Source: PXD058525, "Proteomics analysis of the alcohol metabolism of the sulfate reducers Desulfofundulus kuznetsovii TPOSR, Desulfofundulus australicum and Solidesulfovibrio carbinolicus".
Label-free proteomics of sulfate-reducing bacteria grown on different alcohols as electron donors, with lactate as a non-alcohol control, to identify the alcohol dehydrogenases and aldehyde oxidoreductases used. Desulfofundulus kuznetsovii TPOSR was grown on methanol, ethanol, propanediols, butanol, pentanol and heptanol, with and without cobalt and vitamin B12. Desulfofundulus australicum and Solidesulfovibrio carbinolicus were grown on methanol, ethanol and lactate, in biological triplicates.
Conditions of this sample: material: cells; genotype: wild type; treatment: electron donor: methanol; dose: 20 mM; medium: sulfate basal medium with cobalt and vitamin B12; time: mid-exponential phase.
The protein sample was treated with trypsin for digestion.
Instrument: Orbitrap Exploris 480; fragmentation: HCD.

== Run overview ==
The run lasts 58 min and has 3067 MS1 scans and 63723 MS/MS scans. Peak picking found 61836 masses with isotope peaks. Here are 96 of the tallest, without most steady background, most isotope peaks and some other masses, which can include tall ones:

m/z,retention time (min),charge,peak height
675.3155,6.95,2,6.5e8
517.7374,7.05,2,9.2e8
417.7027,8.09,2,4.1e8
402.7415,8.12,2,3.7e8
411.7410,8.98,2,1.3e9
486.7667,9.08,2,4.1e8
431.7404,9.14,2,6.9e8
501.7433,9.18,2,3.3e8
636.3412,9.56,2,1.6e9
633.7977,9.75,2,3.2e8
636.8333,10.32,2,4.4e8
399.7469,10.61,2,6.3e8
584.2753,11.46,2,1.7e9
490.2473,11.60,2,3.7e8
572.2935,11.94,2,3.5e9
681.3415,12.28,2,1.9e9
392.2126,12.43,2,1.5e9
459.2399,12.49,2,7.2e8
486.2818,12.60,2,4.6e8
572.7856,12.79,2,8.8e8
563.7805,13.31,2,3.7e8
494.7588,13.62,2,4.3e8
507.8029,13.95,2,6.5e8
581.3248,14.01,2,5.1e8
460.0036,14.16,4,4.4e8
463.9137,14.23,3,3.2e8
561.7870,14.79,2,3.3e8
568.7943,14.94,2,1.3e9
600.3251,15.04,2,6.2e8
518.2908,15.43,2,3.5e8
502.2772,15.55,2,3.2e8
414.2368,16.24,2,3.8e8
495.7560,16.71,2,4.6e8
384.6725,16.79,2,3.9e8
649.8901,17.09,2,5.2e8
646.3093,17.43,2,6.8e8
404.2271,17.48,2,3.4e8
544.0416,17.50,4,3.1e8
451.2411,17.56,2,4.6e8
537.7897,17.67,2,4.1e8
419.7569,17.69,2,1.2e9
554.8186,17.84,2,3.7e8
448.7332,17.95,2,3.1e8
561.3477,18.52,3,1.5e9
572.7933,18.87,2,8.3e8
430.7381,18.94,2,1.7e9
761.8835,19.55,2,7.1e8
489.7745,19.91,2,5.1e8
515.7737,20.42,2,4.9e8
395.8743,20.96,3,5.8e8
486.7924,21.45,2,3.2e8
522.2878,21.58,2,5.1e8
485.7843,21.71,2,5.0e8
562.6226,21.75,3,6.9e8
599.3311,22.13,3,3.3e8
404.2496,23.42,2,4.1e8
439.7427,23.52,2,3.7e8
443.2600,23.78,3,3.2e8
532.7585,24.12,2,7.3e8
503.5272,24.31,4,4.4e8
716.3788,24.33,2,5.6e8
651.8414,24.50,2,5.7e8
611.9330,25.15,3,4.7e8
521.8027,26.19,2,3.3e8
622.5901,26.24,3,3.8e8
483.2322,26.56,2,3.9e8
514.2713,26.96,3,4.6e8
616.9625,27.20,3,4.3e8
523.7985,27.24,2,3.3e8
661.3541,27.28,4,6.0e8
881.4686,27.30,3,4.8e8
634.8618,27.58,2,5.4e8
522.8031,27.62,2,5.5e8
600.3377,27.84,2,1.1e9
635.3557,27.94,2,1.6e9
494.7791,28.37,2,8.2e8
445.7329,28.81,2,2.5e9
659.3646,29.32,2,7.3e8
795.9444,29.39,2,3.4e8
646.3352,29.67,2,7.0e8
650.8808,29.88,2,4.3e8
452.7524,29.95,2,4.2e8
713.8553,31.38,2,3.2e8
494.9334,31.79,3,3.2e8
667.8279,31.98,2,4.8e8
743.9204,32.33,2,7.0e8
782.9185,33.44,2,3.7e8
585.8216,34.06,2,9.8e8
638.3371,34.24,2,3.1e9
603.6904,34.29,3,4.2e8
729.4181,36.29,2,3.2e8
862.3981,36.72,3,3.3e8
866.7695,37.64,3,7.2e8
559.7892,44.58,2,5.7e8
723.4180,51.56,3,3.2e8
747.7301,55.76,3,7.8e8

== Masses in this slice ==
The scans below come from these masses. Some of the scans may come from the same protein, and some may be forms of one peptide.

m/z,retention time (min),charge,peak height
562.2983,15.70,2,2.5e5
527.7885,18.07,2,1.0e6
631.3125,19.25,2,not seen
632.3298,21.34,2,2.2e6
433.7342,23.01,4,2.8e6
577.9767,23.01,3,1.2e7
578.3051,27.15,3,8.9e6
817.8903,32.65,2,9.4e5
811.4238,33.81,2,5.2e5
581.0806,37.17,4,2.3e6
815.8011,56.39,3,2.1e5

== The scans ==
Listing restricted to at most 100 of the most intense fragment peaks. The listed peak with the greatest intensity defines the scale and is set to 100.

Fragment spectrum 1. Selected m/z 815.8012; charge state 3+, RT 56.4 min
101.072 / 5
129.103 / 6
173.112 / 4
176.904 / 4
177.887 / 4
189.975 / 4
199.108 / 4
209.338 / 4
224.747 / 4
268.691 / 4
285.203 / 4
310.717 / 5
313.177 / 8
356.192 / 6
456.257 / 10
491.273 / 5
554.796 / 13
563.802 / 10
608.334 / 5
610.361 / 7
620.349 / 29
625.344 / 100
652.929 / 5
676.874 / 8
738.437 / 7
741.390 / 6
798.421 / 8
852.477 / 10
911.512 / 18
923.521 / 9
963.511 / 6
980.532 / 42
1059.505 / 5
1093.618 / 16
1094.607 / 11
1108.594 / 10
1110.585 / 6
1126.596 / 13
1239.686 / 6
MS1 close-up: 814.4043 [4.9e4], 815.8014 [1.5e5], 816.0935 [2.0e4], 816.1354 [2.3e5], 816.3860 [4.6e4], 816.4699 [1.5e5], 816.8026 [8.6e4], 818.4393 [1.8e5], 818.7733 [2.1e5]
Call: TPLNAIMGLSQLLLGANLPPQQR (firm, 98%)
Assignments: y5 = 625.344, y5++ = 313.177, y6 +L = 738.437, y7 +N = 852.477, y8 +A = 923.521, y9 +G = 980.532, y10 +L = 1093.618, b2 +TP = 199.108, b6 = 610.361, b7 +M = 741.390, b8 +G = 798.421, b9 +L = 911.512, b11 +SQ = 1126.596, b12 +L = 1239.686, y9-NH3 = 963.511, b11-H2O = 1108.594, imm. Q = 101.072

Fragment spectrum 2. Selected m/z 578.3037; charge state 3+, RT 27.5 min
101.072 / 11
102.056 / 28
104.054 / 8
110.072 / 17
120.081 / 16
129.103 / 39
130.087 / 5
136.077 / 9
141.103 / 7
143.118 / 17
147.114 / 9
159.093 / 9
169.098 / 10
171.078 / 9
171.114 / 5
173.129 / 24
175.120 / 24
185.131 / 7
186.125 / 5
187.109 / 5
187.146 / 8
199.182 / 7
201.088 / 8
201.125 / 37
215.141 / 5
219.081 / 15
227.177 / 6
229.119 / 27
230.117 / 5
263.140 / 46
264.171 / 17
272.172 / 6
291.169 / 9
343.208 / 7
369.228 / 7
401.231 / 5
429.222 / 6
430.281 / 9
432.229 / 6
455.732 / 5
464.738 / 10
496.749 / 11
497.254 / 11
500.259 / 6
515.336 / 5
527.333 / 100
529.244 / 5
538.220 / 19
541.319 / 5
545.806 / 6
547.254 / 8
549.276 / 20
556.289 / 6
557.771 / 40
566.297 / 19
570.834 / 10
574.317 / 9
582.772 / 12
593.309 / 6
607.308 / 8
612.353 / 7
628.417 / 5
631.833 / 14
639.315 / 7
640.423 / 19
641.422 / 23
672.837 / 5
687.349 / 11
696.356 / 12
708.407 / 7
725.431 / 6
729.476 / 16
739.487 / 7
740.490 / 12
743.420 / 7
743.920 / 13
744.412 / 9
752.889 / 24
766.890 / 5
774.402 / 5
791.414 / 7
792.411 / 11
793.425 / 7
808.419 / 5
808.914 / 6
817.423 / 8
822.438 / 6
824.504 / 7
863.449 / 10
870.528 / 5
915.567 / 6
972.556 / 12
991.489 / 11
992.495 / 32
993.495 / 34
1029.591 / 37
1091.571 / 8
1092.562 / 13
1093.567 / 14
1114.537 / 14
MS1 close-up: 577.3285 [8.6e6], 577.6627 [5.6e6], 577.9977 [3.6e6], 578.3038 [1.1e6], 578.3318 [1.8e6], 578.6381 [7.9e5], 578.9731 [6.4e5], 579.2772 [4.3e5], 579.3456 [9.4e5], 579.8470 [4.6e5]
Call: VELEN(deam)GHEVLAHISGK (firm, 99%)
Assignments: y1 +K = 147.114, y3 +SG = 291.169, y5 +HI = 541.319, y6 +A = 612.353, y7 +L = 725.431, y8 +V = 824.504, y10++ +HE = 545.806, y11++ +G = 574.317, y12++ +N(deam) = 631.833, y13++ +E = 696.356, y14++ +L = 752.889, y15++ +E = 817.423, b2 +VE = 229.119, y1-H2O = 129.103, y1-NH3 = 130.087, y2-H2O = 186.125, y2-NH3 = 187.109, y7-NH3 = 708.407, y13-H2O++ = 687.349, y15-H2O++ = 808.419, y15-NH3++ = 808.914, a2 = 201.125, imm. E = 102.056, imm. H = 110.072

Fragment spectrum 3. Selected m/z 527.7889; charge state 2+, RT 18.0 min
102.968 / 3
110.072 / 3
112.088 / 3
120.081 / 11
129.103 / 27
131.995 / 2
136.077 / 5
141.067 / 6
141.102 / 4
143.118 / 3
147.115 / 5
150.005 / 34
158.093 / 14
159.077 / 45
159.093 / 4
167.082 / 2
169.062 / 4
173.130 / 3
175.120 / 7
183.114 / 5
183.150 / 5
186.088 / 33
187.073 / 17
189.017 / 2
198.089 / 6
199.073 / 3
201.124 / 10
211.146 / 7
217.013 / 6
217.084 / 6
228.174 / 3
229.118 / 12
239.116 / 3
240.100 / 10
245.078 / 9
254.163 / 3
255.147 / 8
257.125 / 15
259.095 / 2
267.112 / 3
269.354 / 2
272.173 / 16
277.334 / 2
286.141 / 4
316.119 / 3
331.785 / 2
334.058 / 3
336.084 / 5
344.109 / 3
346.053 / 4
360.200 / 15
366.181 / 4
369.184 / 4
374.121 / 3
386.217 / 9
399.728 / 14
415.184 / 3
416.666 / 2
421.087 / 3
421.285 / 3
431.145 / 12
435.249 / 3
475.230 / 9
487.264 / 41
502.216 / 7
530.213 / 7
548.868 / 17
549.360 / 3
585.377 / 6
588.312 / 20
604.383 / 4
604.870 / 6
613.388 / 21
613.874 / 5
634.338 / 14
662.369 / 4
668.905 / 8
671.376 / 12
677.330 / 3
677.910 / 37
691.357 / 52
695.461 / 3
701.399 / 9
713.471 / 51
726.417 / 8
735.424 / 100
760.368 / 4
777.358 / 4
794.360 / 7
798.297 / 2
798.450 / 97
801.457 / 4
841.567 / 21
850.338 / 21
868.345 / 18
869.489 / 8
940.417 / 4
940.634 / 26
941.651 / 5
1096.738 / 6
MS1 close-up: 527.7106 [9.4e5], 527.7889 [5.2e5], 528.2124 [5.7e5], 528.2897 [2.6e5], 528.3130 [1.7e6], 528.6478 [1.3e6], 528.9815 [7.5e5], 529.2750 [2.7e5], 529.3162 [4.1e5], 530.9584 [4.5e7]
Call: NAAPILDAGGR (firm, 99%)
Assignments: y1 +R = 175.120, y4 +AGG = 360.200, y5 +D = 475.230, y6 +L = 588.312, y7 +I = 701.399, y8 +P = 798.450, y8++ = 399.728, y9 +A = 869.489, y9++ = 435.249, b2 +NA = 186.088, b3 +A = 257.125, b2-NH3 = 169.062, b3-H2O = 239.116, b3-NH3 = 240.100, a2 = 158.093, imm. R-NH3 = 112.088

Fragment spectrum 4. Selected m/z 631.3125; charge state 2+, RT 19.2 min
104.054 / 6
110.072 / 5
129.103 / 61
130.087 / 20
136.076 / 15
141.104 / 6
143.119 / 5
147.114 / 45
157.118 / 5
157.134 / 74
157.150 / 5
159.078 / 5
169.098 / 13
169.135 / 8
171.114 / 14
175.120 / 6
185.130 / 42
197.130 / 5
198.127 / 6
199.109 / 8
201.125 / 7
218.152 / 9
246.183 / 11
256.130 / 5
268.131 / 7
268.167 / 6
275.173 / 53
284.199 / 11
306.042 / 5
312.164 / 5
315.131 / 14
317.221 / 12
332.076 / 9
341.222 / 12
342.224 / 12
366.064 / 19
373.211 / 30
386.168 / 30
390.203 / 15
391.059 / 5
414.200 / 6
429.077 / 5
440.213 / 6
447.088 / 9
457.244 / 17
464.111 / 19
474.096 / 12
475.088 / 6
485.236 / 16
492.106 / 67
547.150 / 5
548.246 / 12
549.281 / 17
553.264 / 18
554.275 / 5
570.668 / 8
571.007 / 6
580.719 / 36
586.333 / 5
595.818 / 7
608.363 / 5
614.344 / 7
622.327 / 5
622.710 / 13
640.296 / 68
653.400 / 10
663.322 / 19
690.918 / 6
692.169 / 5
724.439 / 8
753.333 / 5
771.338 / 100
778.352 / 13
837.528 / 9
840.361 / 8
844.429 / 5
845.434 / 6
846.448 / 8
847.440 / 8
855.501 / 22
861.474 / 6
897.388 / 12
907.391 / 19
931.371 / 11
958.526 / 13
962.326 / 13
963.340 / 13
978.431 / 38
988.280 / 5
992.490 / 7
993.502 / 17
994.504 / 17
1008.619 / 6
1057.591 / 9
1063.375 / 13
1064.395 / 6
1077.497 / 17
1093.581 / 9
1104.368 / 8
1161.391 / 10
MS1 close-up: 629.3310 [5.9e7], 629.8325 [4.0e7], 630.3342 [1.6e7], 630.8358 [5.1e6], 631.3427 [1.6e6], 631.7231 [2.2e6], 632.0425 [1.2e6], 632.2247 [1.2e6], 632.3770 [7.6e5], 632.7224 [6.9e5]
Call: ALVAEDNPYNR (good, 95%)
Assignments: y1 +R = 175.120, y4 +PYN = 549.281, y5 +N = 663.322, y6 +D = 778.352, y7 +E = 907.391, y8 +A = 978.431, y9 +V = 1077.497, b2 +AL = 185.130, b3 +V = 284.199, a2 = 157.134, imm. Y = 136.076

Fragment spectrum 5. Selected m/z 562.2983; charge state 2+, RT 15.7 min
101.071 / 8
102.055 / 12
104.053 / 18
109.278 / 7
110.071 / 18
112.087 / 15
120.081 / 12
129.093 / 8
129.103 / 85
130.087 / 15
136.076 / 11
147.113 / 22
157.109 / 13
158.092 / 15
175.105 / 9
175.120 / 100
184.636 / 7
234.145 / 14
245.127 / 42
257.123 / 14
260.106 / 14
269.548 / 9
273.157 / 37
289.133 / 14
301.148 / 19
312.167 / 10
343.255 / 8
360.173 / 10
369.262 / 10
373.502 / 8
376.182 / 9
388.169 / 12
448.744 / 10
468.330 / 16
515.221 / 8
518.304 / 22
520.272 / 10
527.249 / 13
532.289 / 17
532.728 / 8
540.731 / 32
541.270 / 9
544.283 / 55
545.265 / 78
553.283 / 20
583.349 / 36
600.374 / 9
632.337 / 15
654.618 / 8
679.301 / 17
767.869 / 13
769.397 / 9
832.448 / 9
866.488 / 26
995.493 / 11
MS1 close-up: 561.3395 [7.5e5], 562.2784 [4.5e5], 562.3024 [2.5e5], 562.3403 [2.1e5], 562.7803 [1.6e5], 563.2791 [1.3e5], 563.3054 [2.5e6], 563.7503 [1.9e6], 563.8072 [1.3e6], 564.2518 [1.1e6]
Call: no peptide assigned

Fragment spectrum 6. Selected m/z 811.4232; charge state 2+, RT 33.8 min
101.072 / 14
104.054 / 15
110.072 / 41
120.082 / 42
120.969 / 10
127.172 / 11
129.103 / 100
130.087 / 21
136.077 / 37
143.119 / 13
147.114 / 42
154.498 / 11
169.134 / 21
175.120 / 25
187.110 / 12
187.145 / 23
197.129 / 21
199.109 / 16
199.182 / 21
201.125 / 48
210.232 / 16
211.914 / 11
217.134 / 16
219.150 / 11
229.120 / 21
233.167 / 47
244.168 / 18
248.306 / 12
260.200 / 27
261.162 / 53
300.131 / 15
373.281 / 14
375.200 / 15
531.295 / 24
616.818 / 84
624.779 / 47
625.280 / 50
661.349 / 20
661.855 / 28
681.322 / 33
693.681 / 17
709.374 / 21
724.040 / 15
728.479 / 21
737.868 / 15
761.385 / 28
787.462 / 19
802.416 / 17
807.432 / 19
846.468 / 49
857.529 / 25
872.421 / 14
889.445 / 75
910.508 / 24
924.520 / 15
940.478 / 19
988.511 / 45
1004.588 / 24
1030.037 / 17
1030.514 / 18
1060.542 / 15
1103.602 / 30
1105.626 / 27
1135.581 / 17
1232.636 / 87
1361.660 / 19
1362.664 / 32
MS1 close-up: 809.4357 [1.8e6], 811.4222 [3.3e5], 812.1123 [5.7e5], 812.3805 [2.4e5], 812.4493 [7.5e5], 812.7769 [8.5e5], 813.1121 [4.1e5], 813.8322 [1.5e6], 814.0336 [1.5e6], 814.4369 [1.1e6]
Call: IFEPFVQTEDAVAR (firm, 99%)
Assignments: y1 +R = 175.120, y5 = 531.295, y7 +TE = 761.385, y8 +Q = 889.445, y9 +V = 988.511, y10 +F = 1135.581, y11 +P = 1232.636, y11++ = 616.818, y12 +E = 1361.660, b2 +IF = 261.162, y8-NH3 = 872.421, a2 = 233.167, parent-H2O++ = 802.416, imm. Q = 101.072, imm. F = 120.082

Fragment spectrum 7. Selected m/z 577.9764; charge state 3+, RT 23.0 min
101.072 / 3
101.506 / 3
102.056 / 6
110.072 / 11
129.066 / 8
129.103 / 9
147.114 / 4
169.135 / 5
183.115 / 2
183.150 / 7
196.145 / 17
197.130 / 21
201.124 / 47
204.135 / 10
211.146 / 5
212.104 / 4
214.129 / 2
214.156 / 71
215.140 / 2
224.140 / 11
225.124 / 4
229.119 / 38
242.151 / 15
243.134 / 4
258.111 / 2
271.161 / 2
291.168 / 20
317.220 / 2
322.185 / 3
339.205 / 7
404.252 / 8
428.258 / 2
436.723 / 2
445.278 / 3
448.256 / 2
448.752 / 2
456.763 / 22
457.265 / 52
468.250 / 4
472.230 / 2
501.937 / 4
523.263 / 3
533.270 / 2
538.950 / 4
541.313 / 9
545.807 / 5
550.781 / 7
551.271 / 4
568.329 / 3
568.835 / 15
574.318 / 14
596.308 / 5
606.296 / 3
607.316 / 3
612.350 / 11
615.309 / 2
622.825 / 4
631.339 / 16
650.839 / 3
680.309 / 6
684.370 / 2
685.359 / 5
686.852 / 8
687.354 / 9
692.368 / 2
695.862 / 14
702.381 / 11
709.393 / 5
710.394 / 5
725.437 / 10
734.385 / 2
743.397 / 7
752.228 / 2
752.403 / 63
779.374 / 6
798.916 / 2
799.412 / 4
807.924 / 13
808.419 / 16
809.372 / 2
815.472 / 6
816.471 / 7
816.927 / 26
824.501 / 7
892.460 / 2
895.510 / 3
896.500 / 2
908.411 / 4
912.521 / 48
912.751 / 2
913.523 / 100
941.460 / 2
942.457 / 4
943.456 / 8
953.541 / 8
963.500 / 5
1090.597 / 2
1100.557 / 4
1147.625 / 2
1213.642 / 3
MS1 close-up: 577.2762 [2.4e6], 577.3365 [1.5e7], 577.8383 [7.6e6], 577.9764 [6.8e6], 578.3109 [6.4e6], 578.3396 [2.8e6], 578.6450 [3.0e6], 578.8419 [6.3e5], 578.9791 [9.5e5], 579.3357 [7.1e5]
Relative to scan 2, this peptide measures about 0.98 Da lighter. Shared peaks include scan 2's y1, y3, y5, y6, y7, y8, y10++ and y11++. Shifted by that mass, divided by the ion's charge: scan 2's y12++ to 631.339, y13++ to 695.862, y14++ to 752.403, y15++ to 816.927.
Call: VELENGHEVLAHISGK (firm, 99%)
Assignments: y1 +K = 147.114, y2 +G = 204.135, y3 +S = 291.168, y4 +I = 404.252, y5 +H = 541.313, y5++ = 271.161, y6 +A = 612.350, y7 +L = 725.437, y8 +V = 824.501, y9 +E = 953.541, y10 +H = 1090.597, y10++ = 545.807, y11 +G = 1147.625, y11++ = 574.318, y12++ +N = 631.339, y13++ +E = 695.862, y14++ +L = 752.403, y14+++ = 501.937, y15++ +E = 816.927, b2 +VE = 229.119, b7 = 779.374, b8 +E = 908.411, b11++ +VLA = 596.308, y1-H2O = 129.103, y12-NH3++ = 622.825, y13-H2O++ = 686.852, y13-NH3++ = 687.354, y14-H2O++ = 743.397, y15-H2O++ = 807.924, y15-NH3++ = 808.419, a2 = 201.124, imm. E = 102.056, imm. H = 110.072
Likely interfering peptide: QIPLQEQLGK (2+, m/z 577.34): b2 = 242.151, y3 = 317.220, b3 = 339.205, y4 = 445.278, y6 = 702.381, b6 = 709.393, y7 = 815.472, y8 = 912.521

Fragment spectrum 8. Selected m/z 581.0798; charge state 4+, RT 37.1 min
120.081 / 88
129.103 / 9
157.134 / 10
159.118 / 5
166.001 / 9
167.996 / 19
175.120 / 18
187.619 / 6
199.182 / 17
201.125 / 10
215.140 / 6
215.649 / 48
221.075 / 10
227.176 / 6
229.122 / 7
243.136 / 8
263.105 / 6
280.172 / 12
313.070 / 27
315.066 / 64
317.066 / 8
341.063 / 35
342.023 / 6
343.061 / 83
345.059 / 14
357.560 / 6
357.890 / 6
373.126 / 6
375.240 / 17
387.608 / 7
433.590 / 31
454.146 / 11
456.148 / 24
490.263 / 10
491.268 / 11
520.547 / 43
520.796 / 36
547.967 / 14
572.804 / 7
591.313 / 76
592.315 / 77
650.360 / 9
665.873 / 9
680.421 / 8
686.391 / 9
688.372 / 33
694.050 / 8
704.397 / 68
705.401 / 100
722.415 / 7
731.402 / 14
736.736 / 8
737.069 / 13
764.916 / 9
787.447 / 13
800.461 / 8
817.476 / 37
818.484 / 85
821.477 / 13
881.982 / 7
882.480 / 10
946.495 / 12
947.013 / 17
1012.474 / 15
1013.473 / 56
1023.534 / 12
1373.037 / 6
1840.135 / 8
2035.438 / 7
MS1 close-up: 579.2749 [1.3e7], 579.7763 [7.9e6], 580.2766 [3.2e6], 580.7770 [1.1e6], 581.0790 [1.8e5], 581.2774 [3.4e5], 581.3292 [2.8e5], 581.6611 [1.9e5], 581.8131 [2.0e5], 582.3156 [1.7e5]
Call: LEIRPAPMDIDRLLEEVRR (good, 90%)
Assignments: y1 +R = 175.120, y3++ +VR = 215.649, y4++ +E = 280.172, y5 +E = 688.372, y8+++ +RLL = 357.560, y10+++ +ID = 433.590, y13+++ +PMD = 547.967, y17++++ = 520.547, y18+++ +E = 736.736, b2 +LE = 243.136, b6 = 680.421, b9 +PMD = 1023.534, b14++ = 817.476, b15++ +E = 881.982, b16++ +E = 946.495, a2 = 215.140, y17++++ M+1 = 520.796, y18+++ M+1 = 737.069, b15++ M+1 = 882.480

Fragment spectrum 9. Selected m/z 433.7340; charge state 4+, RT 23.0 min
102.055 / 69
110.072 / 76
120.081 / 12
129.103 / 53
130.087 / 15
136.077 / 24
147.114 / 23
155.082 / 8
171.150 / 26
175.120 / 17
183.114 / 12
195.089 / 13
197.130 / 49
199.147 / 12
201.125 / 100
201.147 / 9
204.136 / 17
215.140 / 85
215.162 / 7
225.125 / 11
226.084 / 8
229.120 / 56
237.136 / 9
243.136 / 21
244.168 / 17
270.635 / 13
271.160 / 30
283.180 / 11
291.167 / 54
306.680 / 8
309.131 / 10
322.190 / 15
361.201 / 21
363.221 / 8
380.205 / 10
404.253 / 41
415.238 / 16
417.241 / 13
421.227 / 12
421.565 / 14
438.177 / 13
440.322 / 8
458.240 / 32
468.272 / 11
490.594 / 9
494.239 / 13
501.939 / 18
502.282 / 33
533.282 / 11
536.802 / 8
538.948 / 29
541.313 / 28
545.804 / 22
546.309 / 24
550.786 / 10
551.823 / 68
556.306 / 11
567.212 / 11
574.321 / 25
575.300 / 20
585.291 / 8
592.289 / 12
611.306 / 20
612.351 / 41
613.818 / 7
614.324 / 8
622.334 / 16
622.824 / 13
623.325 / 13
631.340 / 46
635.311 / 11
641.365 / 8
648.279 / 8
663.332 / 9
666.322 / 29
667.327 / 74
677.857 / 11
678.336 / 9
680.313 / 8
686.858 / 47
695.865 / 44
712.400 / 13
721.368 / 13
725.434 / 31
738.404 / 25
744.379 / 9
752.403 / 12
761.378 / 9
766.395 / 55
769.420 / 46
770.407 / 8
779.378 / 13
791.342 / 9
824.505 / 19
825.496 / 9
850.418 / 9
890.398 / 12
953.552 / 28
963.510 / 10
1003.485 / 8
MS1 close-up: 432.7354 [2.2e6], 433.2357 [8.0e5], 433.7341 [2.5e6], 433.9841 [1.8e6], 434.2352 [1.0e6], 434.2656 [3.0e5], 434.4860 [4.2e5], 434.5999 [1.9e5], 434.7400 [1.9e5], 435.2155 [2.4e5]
The same neutral mass as scan 7, in a different charge state and at about the same time. The peaks in common include that scan's y8, y9, y10++, y11++, y12++, y13++, y14++ and y14+++.
Call: VELENGHEVLAHISGK (firm, 99%)
Assignments: y1 +K = 147.114, y2 +G = 204.136, y3 +S = 291.167, y4 +I = 404.253, y5 +H = 541.313, y5++ = 271.160, y6 +A = 612.351, y6++ = 306.680, y7 +L = 725.434, y7++ = 363.221, y8 +V = 824.505, y9 +E = 953.552, y10++ +H = 545.804, y11++ +G = 574.321, y12++ +N = 631.340, y12+++ = 421.227, y13++ +E = 695.865, y14++ +L = 752.403, y14+++ = 501.939, b2 +VE = 229.120, b5 +LEN = 585.291, b7 +GH = 779.378, y1-H2O = 129.103, y1-NH3 = 130.087, y9-H2O++ = 468.272, y10-H2O++ = 536.802, y12-H2O++ = 622.334, y12-NH3++ = 622.824, y13-H2O++ = 686.858, b8-H2O = 890.398, a2 = 201.125, internal GH = 195.089, internal EL-CO = 215.140, internal EL-H2O = 225.125, internal EL = 243.136, internal NGH = 309.131, internal LAH = 322.190, internal ENGH = 438.177, imm. E = 102.055, imm. H = 110.072, y12+++ M+1 = 421.565, y10++ M+1 = 546.309, y12-NH3++ M+1 = 623.325

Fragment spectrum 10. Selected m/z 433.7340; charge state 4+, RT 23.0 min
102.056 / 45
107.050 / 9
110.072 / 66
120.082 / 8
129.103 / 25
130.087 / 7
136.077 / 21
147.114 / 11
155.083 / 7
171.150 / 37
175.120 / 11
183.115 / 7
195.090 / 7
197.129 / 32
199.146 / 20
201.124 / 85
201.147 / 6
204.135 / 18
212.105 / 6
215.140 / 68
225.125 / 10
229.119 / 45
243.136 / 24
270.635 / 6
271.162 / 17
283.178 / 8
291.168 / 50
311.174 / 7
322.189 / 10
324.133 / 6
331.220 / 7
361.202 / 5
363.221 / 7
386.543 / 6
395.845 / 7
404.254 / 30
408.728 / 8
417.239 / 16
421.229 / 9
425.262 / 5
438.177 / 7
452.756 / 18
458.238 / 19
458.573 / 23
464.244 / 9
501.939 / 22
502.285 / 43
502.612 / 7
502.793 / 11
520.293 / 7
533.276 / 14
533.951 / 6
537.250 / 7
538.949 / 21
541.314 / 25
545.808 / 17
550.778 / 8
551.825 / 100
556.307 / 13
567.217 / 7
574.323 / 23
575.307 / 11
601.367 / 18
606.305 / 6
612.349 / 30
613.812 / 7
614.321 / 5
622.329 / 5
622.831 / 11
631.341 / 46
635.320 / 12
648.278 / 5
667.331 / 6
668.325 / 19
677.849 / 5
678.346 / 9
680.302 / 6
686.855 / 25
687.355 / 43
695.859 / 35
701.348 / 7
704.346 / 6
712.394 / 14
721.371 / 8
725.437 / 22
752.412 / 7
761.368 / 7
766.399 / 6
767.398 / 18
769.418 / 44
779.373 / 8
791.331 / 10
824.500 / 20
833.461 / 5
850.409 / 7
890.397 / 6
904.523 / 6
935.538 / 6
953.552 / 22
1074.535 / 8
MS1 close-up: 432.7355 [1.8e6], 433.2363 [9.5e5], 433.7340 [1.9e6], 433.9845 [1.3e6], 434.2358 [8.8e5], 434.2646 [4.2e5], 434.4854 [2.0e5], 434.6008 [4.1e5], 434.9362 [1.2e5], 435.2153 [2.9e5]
Same precursor as scan 9 and at about the same time. The peaks in common include that scan's y9, y10++, y11++, y12++, y12+++, y13++, y14++ and y14+++.
Call: VELENGHEVLAHISGK (firm, 99%)
Assignments: y1 +K = 147.114, y2 +G = 204.135, y3 +S = 291.168, y4 +I = 404.254, y5 +H = 541.314, y5++ = 271.162, y6 +A = 612.349, y7 +L = 725.437, y7++ = 363.221, y8 +V = 824.500, y9 +E = 953.552, y10++ +H = 545.808, y11++ +G = 574.323, y12++ +N = 631.341, y12+++ = 421.229, y13++ +E = 695.859, y13+++ = 464.244, y14++ +L = 752.412, y14+++ = 501.939, b2 +VE = 229.119, b7 = 779.373, b13++ = 721.371, y1-H2O = 129.103, y1-NH3 = 130.087, y9-H2O = 935.538, y12-H2O++ = 622.329, y12-NH3++ = 622.831, y13-H2O++ = 686.855, y13-NH3++ = 687.355, b7-H2O = 761.368, b8-H2O = 890.397, a2 = 201.124, internal GH = 195.090, internal EL-CO = 215.140, internal EL-H2O = 225.125, internal EL = 243.136, internal LAH = 322.189, internal GHE = 324.133, internal ENGH = 438.177, imm. E = 102.056, imm. H = 110.072

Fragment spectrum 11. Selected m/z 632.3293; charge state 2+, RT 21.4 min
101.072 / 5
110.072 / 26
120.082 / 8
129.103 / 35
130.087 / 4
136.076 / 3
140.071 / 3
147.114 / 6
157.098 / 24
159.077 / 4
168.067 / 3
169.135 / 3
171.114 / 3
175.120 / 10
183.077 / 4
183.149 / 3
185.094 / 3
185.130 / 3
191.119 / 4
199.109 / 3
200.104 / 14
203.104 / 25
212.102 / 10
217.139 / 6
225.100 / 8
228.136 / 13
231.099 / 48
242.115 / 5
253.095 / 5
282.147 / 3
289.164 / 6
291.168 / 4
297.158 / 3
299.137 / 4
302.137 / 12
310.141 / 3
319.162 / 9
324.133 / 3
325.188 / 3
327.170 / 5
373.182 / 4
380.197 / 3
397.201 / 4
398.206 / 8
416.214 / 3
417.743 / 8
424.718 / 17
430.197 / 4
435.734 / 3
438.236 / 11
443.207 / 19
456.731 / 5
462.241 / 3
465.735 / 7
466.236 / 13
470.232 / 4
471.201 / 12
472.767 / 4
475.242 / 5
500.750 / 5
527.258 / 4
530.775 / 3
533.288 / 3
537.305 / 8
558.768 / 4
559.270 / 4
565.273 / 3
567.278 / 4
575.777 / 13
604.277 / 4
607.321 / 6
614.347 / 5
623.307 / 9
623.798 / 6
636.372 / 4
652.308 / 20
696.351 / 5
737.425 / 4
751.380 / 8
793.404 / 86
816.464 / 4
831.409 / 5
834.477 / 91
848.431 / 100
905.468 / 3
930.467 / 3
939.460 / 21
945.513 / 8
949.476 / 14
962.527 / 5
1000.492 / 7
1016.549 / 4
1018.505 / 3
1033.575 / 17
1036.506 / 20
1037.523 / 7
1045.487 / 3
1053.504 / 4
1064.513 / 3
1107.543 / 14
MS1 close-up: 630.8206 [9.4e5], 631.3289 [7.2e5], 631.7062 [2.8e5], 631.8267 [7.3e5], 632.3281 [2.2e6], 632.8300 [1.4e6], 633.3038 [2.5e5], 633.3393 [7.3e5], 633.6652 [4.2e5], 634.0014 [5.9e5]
Call: GVASTPVSFENR (good, 90%)
Assignments: y1 +R = 175.120, y2 +N = 289.164, y4 +FE = 565.273, y5 +S = 652.308, y6 +V = 751.380, y7 +P = 848.431, y7++ = 424.718, y8 +T = 949.476, y8++ = 475.242, y9 +S = 1036.506, y10 +A = 1107.543, b2 +GV = 157.098, b3 +A = 228.136, b5 +ST = 416.214, y7-NH3 = 831.409, y8-H2O++ = 466.236, y9-H2O = 1018.505, b4-H2O = 297.158, b5-H2O = 398.206, a2 = 129.103, parent-H2O++ = 623.307, parent-NH3++ = 623.798, imm. F = 120.082
Likely interfering peptide: FADHPYATWR (2+, m/z 632.30): b4 = 471.201, y4 = 533.288, y5 = 696.351, y6 = 793.404, y7 = 930.467, y8 = 1045.487

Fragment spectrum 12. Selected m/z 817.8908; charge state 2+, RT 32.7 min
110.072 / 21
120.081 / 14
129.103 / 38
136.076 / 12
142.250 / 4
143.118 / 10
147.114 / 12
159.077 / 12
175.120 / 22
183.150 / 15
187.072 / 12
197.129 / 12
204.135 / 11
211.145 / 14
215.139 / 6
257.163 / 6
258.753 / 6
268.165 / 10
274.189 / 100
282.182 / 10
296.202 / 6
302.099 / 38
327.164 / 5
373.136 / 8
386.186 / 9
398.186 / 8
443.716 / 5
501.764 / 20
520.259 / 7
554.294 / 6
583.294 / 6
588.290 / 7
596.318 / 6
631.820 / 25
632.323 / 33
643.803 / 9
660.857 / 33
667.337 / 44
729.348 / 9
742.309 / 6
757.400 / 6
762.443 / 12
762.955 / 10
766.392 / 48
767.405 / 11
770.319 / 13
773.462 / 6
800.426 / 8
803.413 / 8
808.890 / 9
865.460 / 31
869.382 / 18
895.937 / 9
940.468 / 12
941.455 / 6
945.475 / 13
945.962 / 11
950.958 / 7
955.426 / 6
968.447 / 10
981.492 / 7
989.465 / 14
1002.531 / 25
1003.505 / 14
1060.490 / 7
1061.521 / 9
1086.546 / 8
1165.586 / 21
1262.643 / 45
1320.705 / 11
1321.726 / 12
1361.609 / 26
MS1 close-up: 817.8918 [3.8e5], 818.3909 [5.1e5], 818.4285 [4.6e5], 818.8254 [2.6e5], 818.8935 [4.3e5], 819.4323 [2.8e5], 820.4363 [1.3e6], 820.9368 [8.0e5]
Call: DADAPYHVVFMDVR (firm, 99%)
Assignments: y1 +R = 175.120, y2 +V = 274.189, y4 +MD = 520.259, y6 +VF = 766.392, y7 +V = 865.460, y8 +H = 1002.531, y8++ = 501.764, y9 +Y = 1165.586, y9++ = 583.294, y10 +P = 1262.643, y10++ = 631.820, y11++ +A = 667.337, b2 +DA = 187.072, b3 +D = 302.099, b4 +A = 373.136, b7 +PYH = 770.319, b8 +V = 869.382, b9 +V = 968.447, b12 +FMD = 1361.609, y2-NH3 = 257.163, a2 = 159.077, parent-H2O++ = 808.890, internal PYH = 398.186, internal PYHVV = 596.318, imm. H = 110.072, imm. F = 120.081, imm. Y = 136.076, y10++ M+1 = 632.323

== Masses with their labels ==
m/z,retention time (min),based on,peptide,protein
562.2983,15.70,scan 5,no label,-
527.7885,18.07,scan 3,NAAPILDAGGR,Sensory/regulatory protein RpfC (A0A4P6HYA0)
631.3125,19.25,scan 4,ALVAEDNPYNR,Sensory/regulatory protein RpfC (A0A4P6HYA0)
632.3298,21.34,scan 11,GVASTPVSFENR,Sensory/regulatory protein RpfC (A0A4P6HYA0)
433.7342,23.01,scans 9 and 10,VELENGHEVLAHISGK,infA
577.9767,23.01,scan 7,VELENGHEVLAHISGK,infA
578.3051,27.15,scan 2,VELEN(deam)GHEVLAHISGK,infA
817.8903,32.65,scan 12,DADAPYHVVFMDVR,Sensory/regulatory protein RpfC (A0A4P6HYA0)
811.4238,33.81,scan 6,IFEPFVQTEDAVAR,Sensory/regulatory protein RpfC (A0A4P6HYA0)
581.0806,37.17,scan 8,LEIRPAPMDIDRLLEEVRR,Sensory/regulatory protein RpfC (A0A4P6HYA0)
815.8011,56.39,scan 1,TPLNAIMGLSQLLLGANLPPQQR,Sensory/regulatory protein RpfC (A0A4P6HYA0)

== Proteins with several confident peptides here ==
- Scans 1, 3, 4, 6, 8, 11 and 12: 7 peptides of Sensory/regulatory protein RpfC (C3Y92_03195, A0A4P6HYA0, Solidesulfovibrio carbinolicus). These scans cover residues 109-120, 250-260, 301-323, 354-372, 462-475, 542-552 and 585-598 of its 669 residues.